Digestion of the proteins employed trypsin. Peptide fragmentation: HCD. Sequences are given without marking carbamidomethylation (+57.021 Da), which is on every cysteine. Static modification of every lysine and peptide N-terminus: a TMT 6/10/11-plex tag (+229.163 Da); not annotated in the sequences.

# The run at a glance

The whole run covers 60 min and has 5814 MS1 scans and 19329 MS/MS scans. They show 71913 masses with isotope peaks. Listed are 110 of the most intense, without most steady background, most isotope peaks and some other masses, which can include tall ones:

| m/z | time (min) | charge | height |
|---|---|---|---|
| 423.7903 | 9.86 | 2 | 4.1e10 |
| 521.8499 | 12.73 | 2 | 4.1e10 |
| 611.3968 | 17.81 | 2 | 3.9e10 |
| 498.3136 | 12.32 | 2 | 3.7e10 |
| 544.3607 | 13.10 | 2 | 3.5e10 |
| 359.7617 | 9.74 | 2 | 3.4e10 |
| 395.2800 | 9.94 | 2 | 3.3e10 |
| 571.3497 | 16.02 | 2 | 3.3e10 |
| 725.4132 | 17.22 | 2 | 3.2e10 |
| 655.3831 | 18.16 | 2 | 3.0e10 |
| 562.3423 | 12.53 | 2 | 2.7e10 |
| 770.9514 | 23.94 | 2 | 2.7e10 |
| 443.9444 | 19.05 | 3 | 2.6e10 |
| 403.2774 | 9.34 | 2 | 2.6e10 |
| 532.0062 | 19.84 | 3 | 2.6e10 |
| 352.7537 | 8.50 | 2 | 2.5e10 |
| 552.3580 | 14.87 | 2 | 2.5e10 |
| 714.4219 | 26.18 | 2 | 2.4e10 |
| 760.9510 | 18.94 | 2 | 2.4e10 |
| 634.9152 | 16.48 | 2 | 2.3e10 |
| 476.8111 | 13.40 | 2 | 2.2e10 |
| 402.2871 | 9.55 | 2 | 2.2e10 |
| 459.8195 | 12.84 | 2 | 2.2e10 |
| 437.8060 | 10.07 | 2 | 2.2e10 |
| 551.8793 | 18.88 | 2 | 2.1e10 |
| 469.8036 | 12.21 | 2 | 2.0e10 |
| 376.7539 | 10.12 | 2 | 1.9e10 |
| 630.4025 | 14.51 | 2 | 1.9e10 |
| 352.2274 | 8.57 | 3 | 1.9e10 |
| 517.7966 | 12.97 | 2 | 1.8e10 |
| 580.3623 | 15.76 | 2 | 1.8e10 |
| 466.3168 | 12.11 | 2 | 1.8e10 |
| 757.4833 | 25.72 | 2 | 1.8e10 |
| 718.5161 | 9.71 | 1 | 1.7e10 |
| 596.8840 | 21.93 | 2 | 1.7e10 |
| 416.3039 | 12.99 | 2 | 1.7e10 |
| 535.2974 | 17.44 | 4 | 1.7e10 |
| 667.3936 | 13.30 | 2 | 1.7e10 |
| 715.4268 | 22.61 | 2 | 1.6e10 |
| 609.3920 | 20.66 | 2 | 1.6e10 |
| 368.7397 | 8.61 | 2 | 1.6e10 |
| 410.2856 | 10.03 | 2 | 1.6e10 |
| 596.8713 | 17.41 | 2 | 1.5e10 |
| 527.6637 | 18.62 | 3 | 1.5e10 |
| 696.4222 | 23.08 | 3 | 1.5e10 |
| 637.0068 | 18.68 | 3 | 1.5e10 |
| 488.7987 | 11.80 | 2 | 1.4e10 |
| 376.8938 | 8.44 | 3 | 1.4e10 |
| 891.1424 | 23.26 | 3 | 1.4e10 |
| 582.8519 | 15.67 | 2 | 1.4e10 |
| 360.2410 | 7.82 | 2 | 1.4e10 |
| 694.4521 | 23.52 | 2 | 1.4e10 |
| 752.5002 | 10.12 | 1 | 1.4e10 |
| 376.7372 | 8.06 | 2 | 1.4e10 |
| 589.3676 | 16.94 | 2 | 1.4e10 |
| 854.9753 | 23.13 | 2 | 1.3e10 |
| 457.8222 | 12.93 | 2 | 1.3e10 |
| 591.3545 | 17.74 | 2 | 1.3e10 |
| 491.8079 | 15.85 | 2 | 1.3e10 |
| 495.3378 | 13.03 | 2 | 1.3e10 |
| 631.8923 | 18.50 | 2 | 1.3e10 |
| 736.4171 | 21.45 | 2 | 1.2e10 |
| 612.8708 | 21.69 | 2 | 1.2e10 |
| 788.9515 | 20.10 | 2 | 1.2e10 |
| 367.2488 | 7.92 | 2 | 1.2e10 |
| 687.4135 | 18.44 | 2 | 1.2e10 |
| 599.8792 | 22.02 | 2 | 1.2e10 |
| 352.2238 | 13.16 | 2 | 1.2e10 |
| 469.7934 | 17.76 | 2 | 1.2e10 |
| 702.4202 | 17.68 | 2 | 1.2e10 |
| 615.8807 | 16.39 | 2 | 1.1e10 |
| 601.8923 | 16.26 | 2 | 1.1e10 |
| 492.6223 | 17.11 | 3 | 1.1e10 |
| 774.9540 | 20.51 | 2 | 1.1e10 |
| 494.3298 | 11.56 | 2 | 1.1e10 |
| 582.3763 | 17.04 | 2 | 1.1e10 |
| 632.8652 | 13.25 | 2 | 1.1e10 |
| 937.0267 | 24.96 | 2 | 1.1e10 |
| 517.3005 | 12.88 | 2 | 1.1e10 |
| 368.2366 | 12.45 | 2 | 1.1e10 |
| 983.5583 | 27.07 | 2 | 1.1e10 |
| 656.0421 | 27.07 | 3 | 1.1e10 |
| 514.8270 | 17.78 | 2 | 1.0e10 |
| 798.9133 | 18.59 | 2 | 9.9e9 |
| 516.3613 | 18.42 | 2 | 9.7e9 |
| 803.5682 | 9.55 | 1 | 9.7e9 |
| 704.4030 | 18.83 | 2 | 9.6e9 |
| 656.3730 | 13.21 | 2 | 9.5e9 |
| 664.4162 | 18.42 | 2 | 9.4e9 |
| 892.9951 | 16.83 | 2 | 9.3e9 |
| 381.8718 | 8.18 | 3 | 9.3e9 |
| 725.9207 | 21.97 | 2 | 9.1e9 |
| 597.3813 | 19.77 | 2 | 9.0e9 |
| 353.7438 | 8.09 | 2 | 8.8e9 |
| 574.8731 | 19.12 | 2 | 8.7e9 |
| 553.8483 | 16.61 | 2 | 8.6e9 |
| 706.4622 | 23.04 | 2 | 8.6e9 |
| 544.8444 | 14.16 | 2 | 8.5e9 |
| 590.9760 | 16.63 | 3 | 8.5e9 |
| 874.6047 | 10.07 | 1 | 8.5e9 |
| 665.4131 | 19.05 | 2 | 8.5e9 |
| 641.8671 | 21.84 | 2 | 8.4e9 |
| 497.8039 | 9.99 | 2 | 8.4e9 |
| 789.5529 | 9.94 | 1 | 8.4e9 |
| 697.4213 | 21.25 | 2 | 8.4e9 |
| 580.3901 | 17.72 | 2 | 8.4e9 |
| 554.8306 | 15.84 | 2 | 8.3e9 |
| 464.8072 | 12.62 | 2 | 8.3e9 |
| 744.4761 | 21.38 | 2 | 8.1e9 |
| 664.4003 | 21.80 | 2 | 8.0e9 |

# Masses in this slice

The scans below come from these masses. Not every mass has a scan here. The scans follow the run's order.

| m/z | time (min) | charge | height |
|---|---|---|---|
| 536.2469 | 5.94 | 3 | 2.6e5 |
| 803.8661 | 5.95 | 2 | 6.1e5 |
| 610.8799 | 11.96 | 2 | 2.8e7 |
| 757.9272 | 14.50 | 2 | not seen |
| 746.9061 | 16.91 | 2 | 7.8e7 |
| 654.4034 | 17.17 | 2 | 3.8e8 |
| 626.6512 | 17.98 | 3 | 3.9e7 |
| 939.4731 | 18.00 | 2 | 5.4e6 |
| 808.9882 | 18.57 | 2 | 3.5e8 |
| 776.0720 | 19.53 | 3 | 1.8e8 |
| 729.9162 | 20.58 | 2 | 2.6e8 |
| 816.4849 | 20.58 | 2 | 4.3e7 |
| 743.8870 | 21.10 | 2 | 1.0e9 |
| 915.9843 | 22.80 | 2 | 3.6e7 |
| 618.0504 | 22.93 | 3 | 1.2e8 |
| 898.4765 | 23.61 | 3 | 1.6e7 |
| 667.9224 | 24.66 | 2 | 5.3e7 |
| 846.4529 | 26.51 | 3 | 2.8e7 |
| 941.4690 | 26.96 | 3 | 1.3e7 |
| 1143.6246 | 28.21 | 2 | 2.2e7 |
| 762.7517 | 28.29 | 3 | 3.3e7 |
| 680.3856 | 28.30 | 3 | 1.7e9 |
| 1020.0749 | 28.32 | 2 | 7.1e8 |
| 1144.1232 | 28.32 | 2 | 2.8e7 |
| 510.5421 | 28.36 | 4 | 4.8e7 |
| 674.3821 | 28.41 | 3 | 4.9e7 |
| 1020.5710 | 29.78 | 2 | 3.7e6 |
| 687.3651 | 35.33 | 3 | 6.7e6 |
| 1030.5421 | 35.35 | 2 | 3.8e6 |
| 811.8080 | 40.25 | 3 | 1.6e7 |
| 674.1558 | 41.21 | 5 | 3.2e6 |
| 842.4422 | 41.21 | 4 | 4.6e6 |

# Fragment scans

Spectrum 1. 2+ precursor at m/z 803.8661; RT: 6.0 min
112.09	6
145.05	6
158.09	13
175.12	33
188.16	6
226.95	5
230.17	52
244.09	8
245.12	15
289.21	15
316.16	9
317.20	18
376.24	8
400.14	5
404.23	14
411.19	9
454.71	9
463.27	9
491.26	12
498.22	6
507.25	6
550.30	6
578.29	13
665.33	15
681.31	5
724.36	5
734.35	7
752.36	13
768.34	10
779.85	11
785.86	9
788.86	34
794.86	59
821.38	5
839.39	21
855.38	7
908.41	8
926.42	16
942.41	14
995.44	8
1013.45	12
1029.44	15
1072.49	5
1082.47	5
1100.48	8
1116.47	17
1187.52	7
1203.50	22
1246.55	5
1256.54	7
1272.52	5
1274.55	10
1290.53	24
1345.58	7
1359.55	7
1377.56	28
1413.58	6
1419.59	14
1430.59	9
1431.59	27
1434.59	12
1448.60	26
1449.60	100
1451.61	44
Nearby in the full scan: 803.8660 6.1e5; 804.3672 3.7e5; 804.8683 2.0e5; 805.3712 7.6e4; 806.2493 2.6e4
Candidate: SSSSSSSSSSSSASR
Probability: 99%
Identified fragments: R-17 immonium = 112.09, y(1)-17 = 158.09, y(1) = 175.12, cleaved tag = 230.17, y(2)-17 = 245.12, a(1) = 289.21, y(3)-17 = 316.16, b(1) = 317.20, a(2) = 376.24, b(2) = 404.23, a(3) = 463.27, b(3) = 491.26, y(5) = 507.25, a(4) = 550.30, b(4) = 578.29, b(5) = 665.33, y(7) = 681.31, a(6) = 724.36, b(6)-18 = 734.35, b(6) = 752.36, y(8) = 768.34, prec-18^2 = 794.86, b(7)-18 = 821.38, b(7) = 839.39, y(9) = 855.38, b(8)-18 = 908.41, b(8) = 926.42, y(10) = 942.41, b(9)-18 = 995.44, b(9) = 1013.45, y(11) = 1029.44, a(10) = 1072.49, b(10)-18 = 1082.47, b(10) = 1100.48, y(12) = 1116.47, b(11) = 1187.52, y(13) = 1203.50, a(12) = 1246.55, b(12)-18 = 1256.54, y(14)-18 = 1272.52, b(12) = 1274.55, y(14) = 1290.53, b(13) = 1345.58

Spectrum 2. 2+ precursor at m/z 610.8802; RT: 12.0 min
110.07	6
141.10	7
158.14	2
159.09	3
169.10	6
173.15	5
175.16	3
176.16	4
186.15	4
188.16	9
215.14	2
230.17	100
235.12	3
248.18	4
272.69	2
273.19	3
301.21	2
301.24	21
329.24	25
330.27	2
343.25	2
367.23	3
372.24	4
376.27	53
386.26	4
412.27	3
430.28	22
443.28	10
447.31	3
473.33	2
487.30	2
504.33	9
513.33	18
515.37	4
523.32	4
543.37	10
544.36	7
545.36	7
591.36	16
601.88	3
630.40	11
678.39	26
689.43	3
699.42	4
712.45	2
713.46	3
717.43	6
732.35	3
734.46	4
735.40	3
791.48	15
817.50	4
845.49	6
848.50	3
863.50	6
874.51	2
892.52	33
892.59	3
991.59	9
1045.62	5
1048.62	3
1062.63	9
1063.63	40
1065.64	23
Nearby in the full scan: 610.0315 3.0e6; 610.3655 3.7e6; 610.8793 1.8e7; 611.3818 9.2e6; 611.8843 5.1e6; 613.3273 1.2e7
Candidate: VTLSSQK
Probability: 99%
Identified fragments: internal-TL = 215.14, cleaved tag = 230.17, a(1) = 301.24, b(1) = 329.24, y(1) = 376.27, b(2)-18 = 412.27, b(2) = 430.28, y(2)-17 = 487.30, y(2) = 504.33, a(3) = 515.37, b(3) = 543.37, y(3) = 591.36, prec-18^2 = 601.88, b(4) = 630.40, y(4) = 678.39, a(5) = 689.43, b(5)-18 = 699.42, b(5) = 717.43, y(5) = 791.48, a(6) = 817.50, b(6) = 845.49, y(6)-18 = 874.51, y(6) = 892.52

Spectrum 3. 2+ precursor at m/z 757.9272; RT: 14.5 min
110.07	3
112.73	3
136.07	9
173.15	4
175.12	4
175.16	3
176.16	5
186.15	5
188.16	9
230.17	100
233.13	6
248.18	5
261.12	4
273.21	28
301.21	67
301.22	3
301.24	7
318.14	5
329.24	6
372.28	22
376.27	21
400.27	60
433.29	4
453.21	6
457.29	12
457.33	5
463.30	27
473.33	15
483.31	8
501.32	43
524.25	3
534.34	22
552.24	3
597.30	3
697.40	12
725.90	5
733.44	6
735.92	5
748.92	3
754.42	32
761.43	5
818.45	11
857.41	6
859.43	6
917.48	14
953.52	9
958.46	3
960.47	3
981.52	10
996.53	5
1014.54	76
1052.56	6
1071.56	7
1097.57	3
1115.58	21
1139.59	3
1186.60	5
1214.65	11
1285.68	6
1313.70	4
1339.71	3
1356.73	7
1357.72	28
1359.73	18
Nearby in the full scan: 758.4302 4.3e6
Candidate: AVTPYGYASK
Probability: 99%
Identified fragments: Y immonium = 136.07, cleaved tag = 230.17, internal-PY-28 = 233.13, internal-PY = 261.12, a(1) = 273.21, b(1) = 301.21, internal-PYG = 318.14, a(2) = 372.28, y(1) = 376.27, b(2) = 400.27, y(2) = 463.30, a(3) = 473.33, b(3)-18 = 483.31, b(3) = 501.32, y(3) = 534.34, internal-PYGYA = 552.24, y(4) = 697.40, a(5) = 733.44, prec-18^2 = 748.92, y(5) = 754.42, b(5) = 761.43, b(6) = 818.45, y(6) = 917.48, a(7) = 953.52, b(7) = 981.52, y(7)-18 = 996.53, y(7) = 1014.54, b(8) = 1052.56, y(8)-18 = 1097.57, y(8) = 1115.58, b(9) = 1139.59, y(9) = 1214.65

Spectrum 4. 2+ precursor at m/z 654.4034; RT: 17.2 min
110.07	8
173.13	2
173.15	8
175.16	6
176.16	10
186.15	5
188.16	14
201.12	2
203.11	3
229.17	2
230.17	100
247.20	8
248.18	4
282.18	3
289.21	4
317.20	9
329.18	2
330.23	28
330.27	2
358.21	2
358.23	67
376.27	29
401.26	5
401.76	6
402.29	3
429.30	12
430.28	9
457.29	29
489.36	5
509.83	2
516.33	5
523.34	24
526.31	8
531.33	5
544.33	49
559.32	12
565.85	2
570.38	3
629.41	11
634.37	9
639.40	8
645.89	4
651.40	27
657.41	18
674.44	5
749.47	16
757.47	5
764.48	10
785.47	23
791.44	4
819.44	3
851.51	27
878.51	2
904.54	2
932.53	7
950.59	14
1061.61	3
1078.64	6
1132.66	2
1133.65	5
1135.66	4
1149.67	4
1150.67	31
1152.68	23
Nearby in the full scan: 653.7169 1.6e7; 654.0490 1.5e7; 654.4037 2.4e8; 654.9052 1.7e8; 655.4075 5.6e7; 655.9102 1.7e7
Candidate: QVSIQFK
Probability: 99%
Identified fragments: internal-SI-28 = 173.13, internal-SI = 201.12, cleaved tag = 230.17, internal-SIQ = 329.18, a(1) = 330.23, b(1) = 358.23, y(1) = 376.27, a(2) = 429.30, b(2) = 457.29, a(3) = 516.33, y(2) = 523.34, b(3)-18 = 526.31, b(3) = 544.33, a(4) = 629.41, y(3)-17 = 634.37, b(4)-18 = 639.40, prec-17^2 = 645.89, y(3) = 651.40, b(4) = 657.41, a(5) = 757.47, y(4) = 764.48, b(5) = 785.47, y(5) = 851.51, a(6) = 904.54, b(6) = 932.53, y(6) = 950.59

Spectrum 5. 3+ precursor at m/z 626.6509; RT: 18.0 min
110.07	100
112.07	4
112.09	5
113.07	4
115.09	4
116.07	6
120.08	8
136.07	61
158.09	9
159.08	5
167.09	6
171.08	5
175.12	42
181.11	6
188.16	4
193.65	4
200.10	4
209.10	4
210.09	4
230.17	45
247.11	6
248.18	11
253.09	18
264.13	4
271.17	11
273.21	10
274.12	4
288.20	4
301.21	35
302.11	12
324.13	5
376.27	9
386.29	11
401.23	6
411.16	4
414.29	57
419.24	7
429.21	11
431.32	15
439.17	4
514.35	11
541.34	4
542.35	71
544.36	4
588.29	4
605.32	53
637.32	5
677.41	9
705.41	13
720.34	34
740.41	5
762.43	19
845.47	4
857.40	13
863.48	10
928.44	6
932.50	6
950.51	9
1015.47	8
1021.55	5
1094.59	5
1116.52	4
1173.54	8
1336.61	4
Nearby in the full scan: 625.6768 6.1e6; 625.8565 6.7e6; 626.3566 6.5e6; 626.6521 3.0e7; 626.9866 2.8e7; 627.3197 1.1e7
Candidate: AIQYGTSAHDWMLR
Probability: 99%
Identified fragments: H immonium = 110.07, R-17 immonium = 112.09, Y immonium = 136.07, y(1)-17 = 158.09, internal-GT = 159.08, y(1) = 175.12, internal-AH-28 = 181.11, internal-AH = 209.10, cleaved tag = 230.17, internal-HD = 253.09, y(2)-17 = 271.17, a(1) = 273.21, internal-DW-28 = 274.12, y(2) = 288.20, b(1) = 301.21, internal-DW = 302.11, internal-AHD = 324.13, a(2) = 386.29, y(3)-18 = 401.23, internal-SAHD = 411.16, b(2) = 414.29, y(3) = 419.24, y(6)^2 = 429.21, internal-HDW = 439.17, a(3) = 514.35, b(3) = 542.35, y(4)-17 = 588.29, y(4) = 605.32, b(10)^2 = 637.32, a(4) = 677.41, b(4) = 705.41, y(5) = 720.34, b(5) = 762.43, b(6)-18 = 845.47, y(6) = 857.40, b(6) = 863.48, y(7) = 928.44, b(7)-18 = 932.50, b(7) = 950.51, y(8) = 1015.47, b(8) = 1021.55, y(9) = 1116.52, y(10) = 1173.54, y(11) = 1336.61

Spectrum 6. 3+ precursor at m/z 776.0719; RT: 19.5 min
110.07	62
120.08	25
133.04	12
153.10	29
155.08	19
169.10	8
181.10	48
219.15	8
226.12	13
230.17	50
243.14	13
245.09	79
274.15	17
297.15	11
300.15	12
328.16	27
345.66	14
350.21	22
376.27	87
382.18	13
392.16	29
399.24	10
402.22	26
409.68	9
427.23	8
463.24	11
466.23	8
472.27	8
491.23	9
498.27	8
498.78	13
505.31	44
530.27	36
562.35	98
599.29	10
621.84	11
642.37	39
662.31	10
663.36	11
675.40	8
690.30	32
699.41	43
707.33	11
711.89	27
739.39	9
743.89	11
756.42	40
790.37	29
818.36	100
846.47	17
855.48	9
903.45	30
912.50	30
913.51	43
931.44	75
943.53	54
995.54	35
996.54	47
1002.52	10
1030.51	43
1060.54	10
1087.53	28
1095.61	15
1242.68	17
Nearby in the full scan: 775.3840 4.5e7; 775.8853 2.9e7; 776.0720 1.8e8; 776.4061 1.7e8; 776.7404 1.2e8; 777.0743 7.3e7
Candidate: GDQCQLVGPAQPFHWK
Probability: 99%
Identified fragments: H immonium = 110.07, F immonium = 120.08, C(cam) immonium = 133.04, internal-GP = 155.08, internal-PA = 169.10, internal-QP = 226.12, cleaved tag = 230.17, internal-PAQ = 297.15, y(3)^2 = 350.21, y(1) = 376.27, internal-PFH = 382.18, b(2) = 402.22, y(5)^2 = 472.27, b(3) = 530.27, y(2) = 562.35, a(4) = 662.31, b(4) = 690.30, y(3) = 699.41, a(5) = 790.37, b(5) = 818.36, y(4) = 846.47, a(6) = 903.45, b(6) = 931.44, y(5) = 943.53, a(7) = 1002.52, b(7) = 1030.51, b(8) = 1087.53

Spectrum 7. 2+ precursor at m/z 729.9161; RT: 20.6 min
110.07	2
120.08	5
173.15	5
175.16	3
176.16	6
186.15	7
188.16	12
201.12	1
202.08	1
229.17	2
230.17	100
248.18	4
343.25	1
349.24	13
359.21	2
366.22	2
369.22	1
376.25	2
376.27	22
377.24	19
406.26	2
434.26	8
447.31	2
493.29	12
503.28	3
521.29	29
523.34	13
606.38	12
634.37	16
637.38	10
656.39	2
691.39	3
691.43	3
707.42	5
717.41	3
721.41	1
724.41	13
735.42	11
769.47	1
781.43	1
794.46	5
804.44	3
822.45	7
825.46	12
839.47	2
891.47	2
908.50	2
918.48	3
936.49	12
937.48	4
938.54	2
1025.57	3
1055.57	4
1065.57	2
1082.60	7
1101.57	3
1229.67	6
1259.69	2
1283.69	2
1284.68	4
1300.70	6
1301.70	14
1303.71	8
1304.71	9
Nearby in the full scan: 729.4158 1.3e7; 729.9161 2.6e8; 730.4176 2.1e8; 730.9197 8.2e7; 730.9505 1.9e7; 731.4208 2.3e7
Candidate: FGSLTSNFK
Probability: 99%
Identified fragments: F immonium = 120.08, internal-SL = 201.12, internal-SN = 202.08, cleaved tag = 230.17, a(1) = 349.24, y(1) = 376.27, b(1) = 377.24, a(2) = 406.26, b(2) = 434.26, a(3) = 493.29, b(3)-18 = 503.28, b(3) = 521.29, y(2) = 523.34, a(4) = 606.38, b(4) = 634.37, y(3) = 637.38, a(5) = 707.42, b(5)-18 = 717.41, prec-17^2 = 721.41, y(4) = 724.41, b(5) = 735.42, a(6) = 794.46, b(6)-18 = 804.44, b(6) = 822.45, y(5) = 825.46, a(7) = 908.50, b(7)-18 = 918.48, b(7) = 936.49, y(6) = 938.54, y(7) = 1025.57, y(8)-17 = 1065.57, y(8) = 1082.60

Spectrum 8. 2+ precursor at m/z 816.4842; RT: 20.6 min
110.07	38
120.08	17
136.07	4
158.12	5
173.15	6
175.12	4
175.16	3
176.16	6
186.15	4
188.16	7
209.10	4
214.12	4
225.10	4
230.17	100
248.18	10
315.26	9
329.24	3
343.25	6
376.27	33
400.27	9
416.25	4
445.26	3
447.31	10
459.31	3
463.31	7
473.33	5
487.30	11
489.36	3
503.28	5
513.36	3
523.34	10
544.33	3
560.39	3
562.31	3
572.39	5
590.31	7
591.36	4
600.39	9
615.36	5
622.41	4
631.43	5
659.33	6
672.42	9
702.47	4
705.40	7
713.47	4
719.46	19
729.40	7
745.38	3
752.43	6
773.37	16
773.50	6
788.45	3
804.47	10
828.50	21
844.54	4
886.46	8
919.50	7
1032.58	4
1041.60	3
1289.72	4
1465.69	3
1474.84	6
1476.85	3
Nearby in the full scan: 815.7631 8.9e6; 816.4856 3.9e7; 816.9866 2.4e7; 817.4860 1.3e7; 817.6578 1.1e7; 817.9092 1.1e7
Candidate: IGSLIDVNQSK
Probability: 99%
Identified fragments: cleaved tag = 230.17, a(1) = 315.26, b(1) = 343.25, y(1) = 376.27, b(2) = 400.27, a(3) = 459.31, y(2) = 463.31, b(3) = 487.30, a(4) = 572.39, y(3) = 591.36, b(4) = 600.39, y(4) = 705.40, b(5) = 713.47, y(5) = 804.47, b(6) = 828.50, y(6) = 919.50, y(7) = 1032.58, b(8) = 1041.60, y(10) = 1289.72

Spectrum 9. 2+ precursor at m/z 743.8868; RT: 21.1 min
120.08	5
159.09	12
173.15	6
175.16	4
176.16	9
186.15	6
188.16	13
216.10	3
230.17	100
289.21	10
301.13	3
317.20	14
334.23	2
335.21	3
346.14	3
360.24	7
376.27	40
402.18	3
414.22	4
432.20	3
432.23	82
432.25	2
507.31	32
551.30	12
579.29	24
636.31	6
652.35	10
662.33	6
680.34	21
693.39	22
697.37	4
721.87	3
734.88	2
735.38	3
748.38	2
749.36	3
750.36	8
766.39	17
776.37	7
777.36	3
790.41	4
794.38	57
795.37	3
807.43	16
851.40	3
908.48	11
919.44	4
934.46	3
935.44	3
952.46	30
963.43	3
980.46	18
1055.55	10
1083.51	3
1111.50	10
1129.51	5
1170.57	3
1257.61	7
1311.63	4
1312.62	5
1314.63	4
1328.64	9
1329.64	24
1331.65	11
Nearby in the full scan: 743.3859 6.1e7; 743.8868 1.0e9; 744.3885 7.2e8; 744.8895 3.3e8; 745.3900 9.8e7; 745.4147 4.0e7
Candidate: SDFTNWMK
Probability: 99%
Identified fragments: F immonium = 120.08, W immonium = 159.09, internal-TN = 216.10, cleaved tag = 230.17, a(1) = 289.21, internal-NW = 301.13, b(1) = 317.20, y(1) = 376.27, internal-TNW = 402.18, b(2)-18 = 414.22, b(2) = 432.23, y(2) = 507.31, a(3) = 551.30, b(3) = 579.29, a(4) = 652.35, b(4)-18 = 662.33, b(4) = 680.34, y(3) = 693.39, prec-18^2 = 734.88, prec-17^2 = 735.38, a(5) = 766.39, b(5)-18 = 776.37, b(5)-17 = 777.36, y(4)-17 = 790.41, b(5) = 794.38, y(4) = 807.43, y(5) = 908.48, a(6) = 952.46, b(6)-17 = 963.43, b(6) = 980.46, y(6) = 1055.55, a(7) = 1083.51, b(7) = 1111.50, y(7) = 1170.57

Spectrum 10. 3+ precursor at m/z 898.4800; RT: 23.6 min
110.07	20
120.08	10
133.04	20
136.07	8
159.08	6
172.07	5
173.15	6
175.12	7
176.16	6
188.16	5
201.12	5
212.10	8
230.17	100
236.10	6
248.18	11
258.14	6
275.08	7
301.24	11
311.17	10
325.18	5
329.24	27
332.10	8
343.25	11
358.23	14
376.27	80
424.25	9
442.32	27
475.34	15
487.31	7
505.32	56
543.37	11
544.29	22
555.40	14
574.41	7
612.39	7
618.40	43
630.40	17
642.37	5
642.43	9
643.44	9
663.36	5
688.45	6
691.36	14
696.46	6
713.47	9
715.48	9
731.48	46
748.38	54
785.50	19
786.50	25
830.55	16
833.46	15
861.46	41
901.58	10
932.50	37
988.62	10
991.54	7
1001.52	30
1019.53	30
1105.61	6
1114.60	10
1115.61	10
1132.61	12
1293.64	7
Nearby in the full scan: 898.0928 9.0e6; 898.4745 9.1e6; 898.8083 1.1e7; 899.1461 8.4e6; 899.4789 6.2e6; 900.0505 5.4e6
Candidate: QGEFGLASICNGGGGASAVLIEK
Probability: 99%
Identified fragments: F immonium = 120.08, C(cam) immonium = 133.04, internal-AS = 159.08, internal-NG = 172.07, internal-SI = 201.12, cleaved tag = 230.17, internal-SAV = 258.14, internal-CN = 275.08, internal-CNG = 332.10, b(1) = 358.23, y(1) = 376.27, y(2)-18 = 487.31, y(2) = 505.32, b(3) = 544.29, y(3) = 618.40, a(4) = 663.36, b(4) = 691.36, y(4)-18 = 713.47, y(4) = 731.48, b(5) = 748.38, y(5) = 830.55, a(6) = 833.46, b(6) = 861.46, y(6) = 901.58, b(7) = 932.50, y(7) = 988.62, b(8)-18 = 1001.52, b(8) = 1019.53, b(9)-18 = 1114.60, b(9)-18 13C = 1115.61, b(9) = 1132.61

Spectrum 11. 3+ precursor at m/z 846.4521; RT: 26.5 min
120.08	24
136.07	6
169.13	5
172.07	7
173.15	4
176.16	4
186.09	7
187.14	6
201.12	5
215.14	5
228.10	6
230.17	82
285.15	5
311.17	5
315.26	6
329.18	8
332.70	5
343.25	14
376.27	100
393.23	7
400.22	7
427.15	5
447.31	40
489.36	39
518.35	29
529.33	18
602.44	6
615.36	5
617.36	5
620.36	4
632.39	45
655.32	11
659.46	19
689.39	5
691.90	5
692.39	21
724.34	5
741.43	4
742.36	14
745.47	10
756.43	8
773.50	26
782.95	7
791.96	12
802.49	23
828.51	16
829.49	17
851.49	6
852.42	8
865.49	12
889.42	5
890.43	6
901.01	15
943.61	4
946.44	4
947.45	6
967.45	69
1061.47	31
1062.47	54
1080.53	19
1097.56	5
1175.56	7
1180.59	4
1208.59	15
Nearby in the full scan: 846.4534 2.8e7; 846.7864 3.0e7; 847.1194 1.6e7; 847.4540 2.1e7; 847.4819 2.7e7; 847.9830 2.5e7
Candidate: LWYCDLQQGSNGINGILK
Probability: 99%
Identified fragments: Y immonium = 136.07, cleaved tag = 230.17, internal-NGI = 285.15, a(1) = 315.26, b(1) = 343.25, y(1) = 376.27, y(2) = 489.36, b(2) = 529.33, y(3) = 602.44, y(4) = 659.46, b(3) = 692.39, y(5) = 773.50, b(4) = 852.42, y(7) = 943.61, b(5) = 967.45, b(6) = 1080.53, a(7) = 1180.59, b(7) = 1208.59

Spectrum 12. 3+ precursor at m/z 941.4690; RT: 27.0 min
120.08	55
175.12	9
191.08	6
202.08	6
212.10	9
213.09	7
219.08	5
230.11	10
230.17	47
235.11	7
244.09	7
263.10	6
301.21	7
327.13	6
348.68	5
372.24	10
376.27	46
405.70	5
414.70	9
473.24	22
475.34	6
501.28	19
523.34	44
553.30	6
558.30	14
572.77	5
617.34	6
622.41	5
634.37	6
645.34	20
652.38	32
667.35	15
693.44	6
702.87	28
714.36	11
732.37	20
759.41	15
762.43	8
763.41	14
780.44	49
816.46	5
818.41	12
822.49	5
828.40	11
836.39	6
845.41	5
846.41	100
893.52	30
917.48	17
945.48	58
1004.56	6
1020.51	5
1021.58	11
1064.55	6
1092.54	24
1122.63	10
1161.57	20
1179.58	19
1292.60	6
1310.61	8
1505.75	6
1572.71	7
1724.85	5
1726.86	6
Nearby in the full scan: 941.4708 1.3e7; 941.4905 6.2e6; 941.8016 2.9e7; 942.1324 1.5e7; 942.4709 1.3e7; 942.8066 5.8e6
Candidate: AAEGSSNVFSMFDQTQIQEFK
Probability: 99%
Identified fragments: F immonium = 120.08, internal-SM-28 = 191.08, internal-SN = 202.08, internal-QT-18 = 212.10, internal-SM = 219.08, internal-QT = 230.11, cleaved tag = 230.17, internal-FS = 235.11, internal-DQ = 244.09, internal-FD = 263.10, b(1) = 301.21, b(2) = 372.24, y(1) = 376.27, b(3) = 501.28, y(2) = 523.34, b(4) = 558.30, a(5) = 617.34, y(3)-18 = 634.37, b(5) = 645.34, y(3) = 652.38, b(6)-18 = 714.36, b(6) = 732.37, y(4)-18 = 762.43, y(4)-17 = 763.41, y(4) = 780.44, a(7) = 818.41, b(7)-18 = 828.40, b(7) = 846.41, y(5) = 893.52, a(8) = 917.48, b(8) = 945.48, y(6)-17 = 1004.56, y(6) = 1021.58, a(9) = 1064.55, b(9) = 1092.54, y(7) = 1122.63, y(18)^2 = 1161.57, b(10) = 1179.58, b(11)-18 = 1292.60, b(11) = 1310.61, b(13) = 1572.71

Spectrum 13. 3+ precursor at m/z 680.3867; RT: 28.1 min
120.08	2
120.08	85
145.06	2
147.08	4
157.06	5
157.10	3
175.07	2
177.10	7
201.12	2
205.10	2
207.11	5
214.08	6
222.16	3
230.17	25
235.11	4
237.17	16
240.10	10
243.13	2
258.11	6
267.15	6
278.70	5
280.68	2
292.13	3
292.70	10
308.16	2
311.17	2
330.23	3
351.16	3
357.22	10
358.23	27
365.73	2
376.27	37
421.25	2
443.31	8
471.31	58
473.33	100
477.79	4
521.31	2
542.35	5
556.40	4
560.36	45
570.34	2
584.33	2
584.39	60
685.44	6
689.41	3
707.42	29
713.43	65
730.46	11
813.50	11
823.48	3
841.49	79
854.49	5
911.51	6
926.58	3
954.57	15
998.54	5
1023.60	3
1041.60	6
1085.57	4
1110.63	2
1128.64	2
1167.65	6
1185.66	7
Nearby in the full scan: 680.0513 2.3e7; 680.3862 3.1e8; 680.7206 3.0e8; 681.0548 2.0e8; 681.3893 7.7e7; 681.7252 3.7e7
Candidate: QIIEQLSSGFFSPK
Probability: 99%
Identified fragments: F immonium = 120.08, internal-SG = 145.06, internal-SS-28 = 147.08, internal-SS-18 = 157.06, internal-SS = 175.07, internal-GF-28 = 177.10, internal-LS = 201.12, internal-GF = 205.10, internal-FS-28 = 207.11, cleaved tag = 230.17, internal-FS = 235.11, y(2)^2 = 237.17, internal-EQ-18 = 240.10, internal-IE = 243.13, internal-EQ = 258.11, y(3)^2 = 280.68, internal-SGF = 292.13, a(1) = 330.23, b(1) = 358.23, y(1) = 376.27, a(2) = 443.31, b(2) = 471.31, y(2) = 473.33, y(3)-18 = 542.35, a(3) = 556.40, y(3) = 560.36, b(3) = 584.39, a(4) = 685.44, y(4)-18 = 689.41, y(4) = 707.42, b(4) = 713.43, a(5) = 813.50, b(5)-18 = 823.48, b(5) = 841.49, y(5) = 854.49, y(6) = 911.51, a(6) = 926.58, b(6) = 954.57, y(7) = 998.54, b(7)-18 = 1023.60, b(7) = 1041.60, y(8) = 1085.57, b(8)-18 = 1110.63, b(8) = 1128.64, b(9)-18 = 1167.65, b(9) = 1185.66

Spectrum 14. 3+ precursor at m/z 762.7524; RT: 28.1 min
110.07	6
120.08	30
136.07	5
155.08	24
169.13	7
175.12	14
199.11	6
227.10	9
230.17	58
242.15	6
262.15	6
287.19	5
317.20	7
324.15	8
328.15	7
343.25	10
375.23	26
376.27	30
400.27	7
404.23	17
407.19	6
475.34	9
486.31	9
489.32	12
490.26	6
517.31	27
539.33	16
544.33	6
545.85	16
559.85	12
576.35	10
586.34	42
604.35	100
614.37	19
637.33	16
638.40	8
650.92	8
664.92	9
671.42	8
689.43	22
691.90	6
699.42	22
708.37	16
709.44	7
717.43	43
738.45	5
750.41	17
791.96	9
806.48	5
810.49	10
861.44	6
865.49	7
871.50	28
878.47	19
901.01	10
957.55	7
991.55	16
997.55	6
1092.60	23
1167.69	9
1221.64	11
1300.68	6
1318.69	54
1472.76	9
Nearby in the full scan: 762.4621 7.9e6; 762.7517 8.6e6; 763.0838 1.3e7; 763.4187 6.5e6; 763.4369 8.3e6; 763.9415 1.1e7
Candidate: SSISIPGPPETLQIFDISR
Probability: 99%
Identified fragments: F immonium = 120.08, internal-PG = 155.08, y(1) = 175.12, internal-PE-28 = 199.11, internal-PE = 227.10, cleaved tag = 230.17, internal-LQ = 242.15, y(2) = 262.15, b(1) = 317.20, internal-PPE = 324.15, internal-PET = 328.15, y(3) = 375.23, b(2) = 404.23, a(3) = 489.32, y(4) = 490.26, b(3) = 517.31, a(4) = 576.35, b(4)-18 = 586.34, b(4) = 604.35, y(5) = 637.33, a(5) = 689.43, b(5)-18 = 699.42, y(12)^2 = 708.37, b(5) = 717.43, y(6) = 750.41, y(7)-17 = 861.44, b(7) = 871.50, y(7) = 878.47, y(8) = 991.55, y(9) = 1092.60, y(10) = 1221.64, y(11)-18 = 1300.68, y(11) = 1318.69, y(13) = 1472.76
Probably co-isolated: GLVDKFPLFTAVYK, 3+, precursor 762.46. Ions: y(1) = 376.27, b(2) = 400.27, y(2) = 539.33, b(4) = 614.37, y(3) = 638.40, y(4) = 709.44, y(5) = 810.49, y(6) = 957.55, y(8) = 1167.69

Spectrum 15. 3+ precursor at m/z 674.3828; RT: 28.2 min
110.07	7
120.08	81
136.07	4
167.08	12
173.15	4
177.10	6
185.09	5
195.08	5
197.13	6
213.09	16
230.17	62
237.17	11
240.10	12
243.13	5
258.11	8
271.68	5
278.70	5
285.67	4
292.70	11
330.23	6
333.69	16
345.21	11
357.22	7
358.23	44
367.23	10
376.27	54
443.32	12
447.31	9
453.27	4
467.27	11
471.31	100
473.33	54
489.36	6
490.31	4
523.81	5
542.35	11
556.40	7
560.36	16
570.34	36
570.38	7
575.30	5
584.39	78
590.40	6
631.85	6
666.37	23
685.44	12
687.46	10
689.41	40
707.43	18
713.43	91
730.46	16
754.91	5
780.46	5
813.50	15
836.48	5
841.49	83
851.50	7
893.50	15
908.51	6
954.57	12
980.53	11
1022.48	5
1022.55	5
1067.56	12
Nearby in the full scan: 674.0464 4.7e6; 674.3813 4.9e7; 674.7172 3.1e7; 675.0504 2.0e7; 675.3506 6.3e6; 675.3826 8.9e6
Candidate: no peptide assigned

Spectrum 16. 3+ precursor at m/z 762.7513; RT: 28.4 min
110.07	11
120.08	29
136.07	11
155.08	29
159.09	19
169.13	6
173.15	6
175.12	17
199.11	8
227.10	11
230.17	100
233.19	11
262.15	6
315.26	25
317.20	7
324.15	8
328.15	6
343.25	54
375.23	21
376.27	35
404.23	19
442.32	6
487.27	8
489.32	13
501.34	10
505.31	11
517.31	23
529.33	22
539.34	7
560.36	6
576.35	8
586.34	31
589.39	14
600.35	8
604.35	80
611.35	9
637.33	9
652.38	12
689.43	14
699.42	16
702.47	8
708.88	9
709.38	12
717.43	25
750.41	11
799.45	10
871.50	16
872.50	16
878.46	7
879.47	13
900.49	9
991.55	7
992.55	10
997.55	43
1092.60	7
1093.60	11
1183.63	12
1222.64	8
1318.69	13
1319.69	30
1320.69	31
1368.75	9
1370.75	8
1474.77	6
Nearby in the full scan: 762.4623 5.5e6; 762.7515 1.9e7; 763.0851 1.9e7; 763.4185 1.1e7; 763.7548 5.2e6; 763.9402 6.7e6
Same precursor as scan 14 and at about the same time. Shared peaks include scan 14's y(2), y(3), y(5), y(6), y(7), y(8), y(9) and y(11).
Candidate: SSISIPGPPETLQIFDISR
Probability: 99%
Identified fragments: F immonium = 120.08, y(1) = 175.12, cleaved tag = 230.17, y(2) = 262.15, b(1) = 317.20, internal-PPE = 324.15, internal-PET = 328.15, y(3) = 375.23, b(2) = 404.23, a(3) = 489.32, b(3) = 517.31, a(4) = 576.35, b(4)-18 = 586.34, b(4) = 604.35, y(5) = 637.33, a(5) = 689.43, b(5)-18 = 699.42, b(5) = 717.43, y(6) = 750.41, b(7) = 871.50, b(7) 13C = 872.50, y(7) = 878.46, y(8) = 991.55, y(9) = 1092.60, y(11) = 1318.69
Probably co-isolated: LWPTFFEK, 2+, precursor 763.44. Ions: y(1) = 376.27, y(2) = 505.31, b(2) = 529.33, y(3) = 652.38, y(4) = 799.45, y(5) = 900.49, y(6) = 997.55, y(7) = 1183.63

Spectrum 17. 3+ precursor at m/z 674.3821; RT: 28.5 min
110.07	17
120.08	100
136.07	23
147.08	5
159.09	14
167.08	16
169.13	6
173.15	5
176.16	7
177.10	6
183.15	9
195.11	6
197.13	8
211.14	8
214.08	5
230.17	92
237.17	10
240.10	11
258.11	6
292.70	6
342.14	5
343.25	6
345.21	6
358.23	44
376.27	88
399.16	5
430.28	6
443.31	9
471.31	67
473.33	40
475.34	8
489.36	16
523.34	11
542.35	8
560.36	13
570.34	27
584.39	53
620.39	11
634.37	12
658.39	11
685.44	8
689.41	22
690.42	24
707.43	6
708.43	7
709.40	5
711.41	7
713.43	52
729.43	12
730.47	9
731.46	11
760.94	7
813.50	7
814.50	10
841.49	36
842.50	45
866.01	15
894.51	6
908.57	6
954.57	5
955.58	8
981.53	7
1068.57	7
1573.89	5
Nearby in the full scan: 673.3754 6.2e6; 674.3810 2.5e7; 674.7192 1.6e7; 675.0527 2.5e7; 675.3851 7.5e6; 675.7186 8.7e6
Candidate: none found

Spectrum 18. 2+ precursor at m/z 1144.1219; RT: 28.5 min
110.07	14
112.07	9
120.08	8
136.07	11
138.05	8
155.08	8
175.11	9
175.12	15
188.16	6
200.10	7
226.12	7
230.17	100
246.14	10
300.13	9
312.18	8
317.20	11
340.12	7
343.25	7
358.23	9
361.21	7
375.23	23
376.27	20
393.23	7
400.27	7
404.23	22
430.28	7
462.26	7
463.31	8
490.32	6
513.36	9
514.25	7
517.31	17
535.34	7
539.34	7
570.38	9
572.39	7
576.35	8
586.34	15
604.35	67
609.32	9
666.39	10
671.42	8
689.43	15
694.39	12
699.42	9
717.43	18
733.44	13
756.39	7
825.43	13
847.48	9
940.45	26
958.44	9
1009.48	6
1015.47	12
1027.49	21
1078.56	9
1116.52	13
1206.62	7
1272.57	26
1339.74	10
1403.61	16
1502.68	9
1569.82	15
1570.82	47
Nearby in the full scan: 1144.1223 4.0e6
Candidate: SSISIPGPPETLQIFDISR via the M+1 peak
Probability: 85%
Identified fragments: F immonium = 120.08, y(1) = 175.12, cleaved tag = 230.17, b(1) = 317.20, y(3) = 375.23, b(2) = 404.23, b(3) = 517.31, a(4) = 576.35, b(4)-18 = 586.34, b(4) = 604.35, a(5) = 689.43, b(5)-18 = 699.42, b(5) = 717.43, y(14) = 1569.82, y(14) 13C = 1570.82

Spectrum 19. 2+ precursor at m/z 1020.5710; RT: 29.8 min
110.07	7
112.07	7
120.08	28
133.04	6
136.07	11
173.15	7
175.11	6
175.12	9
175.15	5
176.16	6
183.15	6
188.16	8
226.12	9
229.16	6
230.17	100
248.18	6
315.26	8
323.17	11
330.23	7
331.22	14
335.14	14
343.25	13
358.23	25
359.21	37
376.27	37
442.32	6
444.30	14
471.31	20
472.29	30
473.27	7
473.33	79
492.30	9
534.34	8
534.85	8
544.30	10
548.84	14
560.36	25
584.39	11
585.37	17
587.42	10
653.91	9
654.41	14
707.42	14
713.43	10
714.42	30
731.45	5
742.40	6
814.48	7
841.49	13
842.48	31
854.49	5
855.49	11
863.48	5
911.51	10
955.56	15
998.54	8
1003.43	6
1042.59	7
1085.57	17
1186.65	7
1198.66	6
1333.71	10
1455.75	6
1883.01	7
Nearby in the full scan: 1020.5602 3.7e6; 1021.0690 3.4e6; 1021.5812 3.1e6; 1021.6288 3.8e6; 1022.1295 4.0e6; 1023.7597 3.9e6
Compared with scan 13, this peptide measures about 0.99 Da heavier. The peaks in common include scan 13's y(1), y(2), y(3), y(4), y(5), y(6), y(7) and y(8). Shifted by that mass: that scan's b(1) to 359.21, b(2) to 472.29, b(3) to 585.37, b(4) to 714.42, b(5) to 842.48.
Candidate: Q[+0.9840]IIEQLSSGFFSPK
Probability: 98%
Identified fragments: F immonium = 120.08, cleaved tag = 230.17, a(1) = 331.22, b(1) = 359.21, y(1) = 376.27, a(2) = 444.30, b(2) = 472.29, y(2) = 473.33, y(3) = 560.36, b(3) = 585.37, y(4) = 707.42, b(4) = 714.42, a(5) = 814.48, b(5) = 842.48, y(5) = 854.49, y(6) = 911.51, b(6) = 955.56, y(7) = 998.54, b(7) = 1042.59, y(8) = 1085.57, b(9) = 1186.65, y(9) = 1198.66, b(10) = 1333.71, y(11) = 1455.75

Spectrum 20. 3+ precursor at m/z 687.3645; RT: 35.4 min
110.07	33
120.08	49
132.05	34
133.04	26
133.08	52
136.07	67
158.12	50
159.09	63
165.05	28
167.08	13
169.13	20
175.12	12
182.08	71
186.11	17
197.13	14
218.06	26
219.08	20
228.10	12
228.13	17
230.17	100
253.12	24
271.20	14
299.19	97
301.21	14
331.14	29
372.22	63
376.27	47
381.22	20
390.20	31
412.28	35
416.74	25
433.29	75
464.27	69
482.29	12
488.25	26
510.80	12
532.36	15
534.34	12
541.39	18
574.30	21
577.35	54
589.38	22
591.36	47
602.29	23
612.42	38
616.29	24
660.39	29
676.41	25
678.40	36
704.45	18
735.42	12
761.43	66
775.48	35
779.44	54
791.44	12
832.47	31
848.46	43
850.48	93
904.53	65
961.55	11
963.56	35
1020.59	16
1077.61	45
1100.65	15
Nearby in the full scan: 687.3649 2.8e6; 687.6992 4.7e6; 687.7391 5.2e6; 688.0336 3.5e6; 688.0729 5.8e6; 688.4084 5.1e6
Candidate: AYITTALGGLCGLISSAY
Probability: 99%
Identified fragments: C(cam) immonium = 133.04, Y immonium = 136.07, y(1) = 182.08, internal-LGG = 228.13, cleaved tag = 230.17, y(2) = 253.12, b(1) = 301.21, internal-GLC = 331.14, b(2) = 464.27, b(3) = 577.35, b(4)-18 = 660.39, b(4) = 678.40, b(5)-18 = 761.43, b(5) = 779.44, b(6)-18 = 832.47, b(6) = 850.48, b(7) = 963.56, b(8) = 1020.59, b(9) = 1077.61

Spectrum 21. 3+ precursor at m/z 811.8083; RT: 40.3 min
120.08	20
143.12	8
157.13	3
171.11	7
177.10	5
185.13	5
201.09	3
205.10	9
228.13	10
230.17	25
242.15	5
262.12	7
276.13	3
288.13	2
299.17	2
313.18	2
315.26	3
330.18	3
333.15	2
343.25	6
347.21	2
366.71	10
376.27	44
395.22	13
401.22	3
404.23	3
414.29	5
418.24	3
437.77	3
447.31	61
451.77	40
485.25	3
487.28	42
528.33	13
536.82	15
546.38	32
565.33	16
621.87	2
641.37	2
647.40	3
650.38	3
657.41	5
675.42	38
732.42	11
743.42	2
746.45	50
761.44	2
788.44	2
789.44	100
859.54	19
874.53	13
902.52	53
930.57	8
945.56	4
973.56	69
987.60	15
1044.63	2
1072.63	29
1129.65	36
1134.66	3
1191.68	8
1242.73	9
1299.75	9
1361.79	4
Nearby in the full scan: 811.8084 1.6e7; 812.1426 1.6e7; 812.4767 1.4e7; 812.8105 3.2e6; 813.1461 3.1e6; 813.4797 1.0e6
Candidate: LANFGGLAVGLGFGALAEVAK
Probability: 99%
Identified fragments: F immonium = 120.08, internal-GL-28 = 143.12, internal-LA-28 = 157.13, internal-GL = 171.11, internal-FG-28 = 177.10, internal-LA = 185.13, internal-AE = 201.09, internal-FG = 205.10, internal-GGL = 228.13, cleaved tag = 230.17, internal-GLA = 242.15, internal-NF = 262.12, internal-FGA = 276.13, internal-GGLA = 299.17, internal-GALA = 313.18, a(1) = 315.26, internal-ANF = 333.15, b(1) = 343.25, y(1) = 376.27, b(2) = 414.29, y(2) = 447.31, b(3) = 528.33, y(3) = 546.38, y(4)-18 = 657.41, y(4) = 675.42, b(5) = 732.42, y(5) = 746.45, a(6) = 761.44, b(6) = 789.44, y(6) = 859.54, a(7) = 874.53, b(7) = 902.52, y(7) = 930.57, a(8) = 945.56, b(8) = 973.56, y(8) = 987.60, a(9) = 1044.63, b(9) = 1072.63, b(10) = 1129.65, y(9) = 1134.66, y(10) = 1191.68, b(11) = 1242.73, b(12) = 1299.75, y(12) = 1361.79

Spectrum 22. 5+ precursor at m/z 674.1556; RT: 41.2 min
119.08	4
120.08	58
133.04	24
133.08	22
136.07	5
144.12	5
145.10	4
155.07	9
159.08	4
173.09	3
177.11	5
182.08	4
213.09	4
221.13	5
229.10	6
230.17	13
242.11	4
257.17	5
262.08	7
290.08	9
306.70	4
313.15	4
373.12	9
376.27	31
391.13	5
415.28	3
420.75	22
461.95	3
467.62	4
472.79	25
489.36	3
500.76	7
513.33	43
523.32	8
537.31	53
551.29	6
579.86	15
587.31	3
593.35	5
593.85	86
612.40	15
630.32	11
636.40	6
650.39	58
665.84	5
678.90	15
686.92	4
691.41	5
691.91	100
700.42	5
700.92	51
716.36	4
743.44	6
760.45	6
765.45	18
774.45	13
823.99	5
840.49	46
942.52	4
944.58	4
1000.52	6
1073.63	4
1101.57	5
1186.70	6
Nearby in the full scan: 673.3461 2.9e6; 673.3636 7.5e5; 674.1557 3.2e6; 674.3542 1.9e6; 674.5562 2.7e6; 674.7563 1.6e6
Candidate: KIEDELITFVCETASATCPMVHK
Probability: 99%
Identified fragments: F immonium = 120.08, C(cam) immonium = 133.04, internal-TA-28 = 145.10, internal-AS = 159.08, internal-TA = 173.09, internal-PM = 229.10, cleaved tag = 230.17, y(2)^2 = 257.17, internal-TC = 262.08, internal-CE = 290.08, y(3)^2 = 306.70, internal-CET-18 = 373.12, y(1) = 376.27, internal-CET = 391.13, b(3)^2 = 415.28, y(5)^2 = 420.75, b(4)^2 = 472.79, y(6)^2 = 500.76, y(2) = 513.33, b(5)^2 = 537.31, y(7)^2 = 551.29, b(6)^2 = 593.85, y(3) = 612.40, y(9)^2 = 630.32, b(7)^2 = 650.39, y(10)^2 = 665.84, b(8)-18^2 = 691.91, b(8)^2 = 700.92, y(11)^2 = 716.36, y(4) = 743.44, b(9)-18^2 = 765.45, b(9)^2 = 774.45, b(10)^2 = 823.99, y(5) = 840.49, b(4) = 944.58, y(6) = 1000.52, y(7) = 1101.57, b(6) = 1186.70

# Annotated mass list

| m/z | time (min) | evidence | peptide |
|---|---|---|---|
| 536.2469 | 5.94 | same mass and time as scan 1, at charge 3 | SSSSSSSSSSSSASR |
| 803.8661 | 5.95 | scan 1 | SSSSSSSSSSSSASR |
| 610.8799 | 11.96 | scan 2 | VTLSSQK |
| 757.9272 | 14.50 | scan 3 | AVTPYGYASK |
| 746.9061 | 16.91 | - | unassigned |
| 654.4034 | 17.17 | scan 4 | QVSIQFK |
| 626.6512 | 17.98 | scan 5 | AIQYGTSAHDWMLR |
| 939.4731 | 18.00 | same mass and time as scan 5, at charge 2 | AIQYGTSAHDWMLR |
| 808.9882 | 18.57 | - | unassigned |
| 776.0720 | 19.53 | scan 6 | GDQCQLVGPAQPFHWK |
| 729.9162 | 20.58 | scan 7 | FGSLTSNFK |
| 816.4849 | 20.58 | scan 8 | IGSLIDVNQSK |
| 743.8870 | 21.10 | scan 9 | SDFTNWMK |
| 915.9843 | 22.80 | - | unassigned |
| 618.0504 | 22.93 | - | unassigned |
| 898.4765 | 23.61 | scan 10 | QGEFGLASICNGGGGASAVLIEK |
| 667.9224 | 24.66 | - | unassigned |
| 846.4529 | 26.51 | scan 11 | LWYCDLQQGSNGINGILK |
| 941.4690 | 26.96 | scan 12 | AAEGSSNVFSMFDQTQIQEFK |
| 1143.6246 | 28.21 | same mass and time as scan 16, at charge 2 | SSISIPGPPETLQIFDISR |
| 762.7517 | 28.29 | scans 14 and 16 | SSISIPGPPETLQIFDISR |
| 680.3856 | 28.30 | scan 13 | QIIEQLSSGFFSPK |
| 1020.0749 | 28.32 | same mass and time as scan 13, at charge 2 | QIIEQLSSGFFSPK |
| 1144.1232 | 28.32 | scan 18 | SSISIPGPPETLQIFDISR via the M+1 peak |
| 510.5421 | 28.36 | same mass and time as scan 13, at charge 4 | QIIEQLSSGFFSPK |
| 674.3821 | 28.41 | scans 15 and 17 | unassigned |
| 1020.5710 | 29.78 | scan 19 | Q[+0.9840]IIEQLSSGFFSPK |
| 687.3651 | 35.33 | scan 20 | AYITTALGGLCGLISSAY |
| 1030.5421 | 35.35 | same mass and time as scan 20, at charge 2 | AYITTALGGLCGLISSAY |
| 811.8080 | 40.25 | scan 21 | LANFGGLAVGLGFGALAEVAK |
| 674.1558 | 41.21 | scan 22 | KIEDELITFVCETASATCPMVHK |
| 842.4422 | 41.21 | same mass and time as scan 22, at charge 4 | KIEDELITFVCETASATCPMVHK |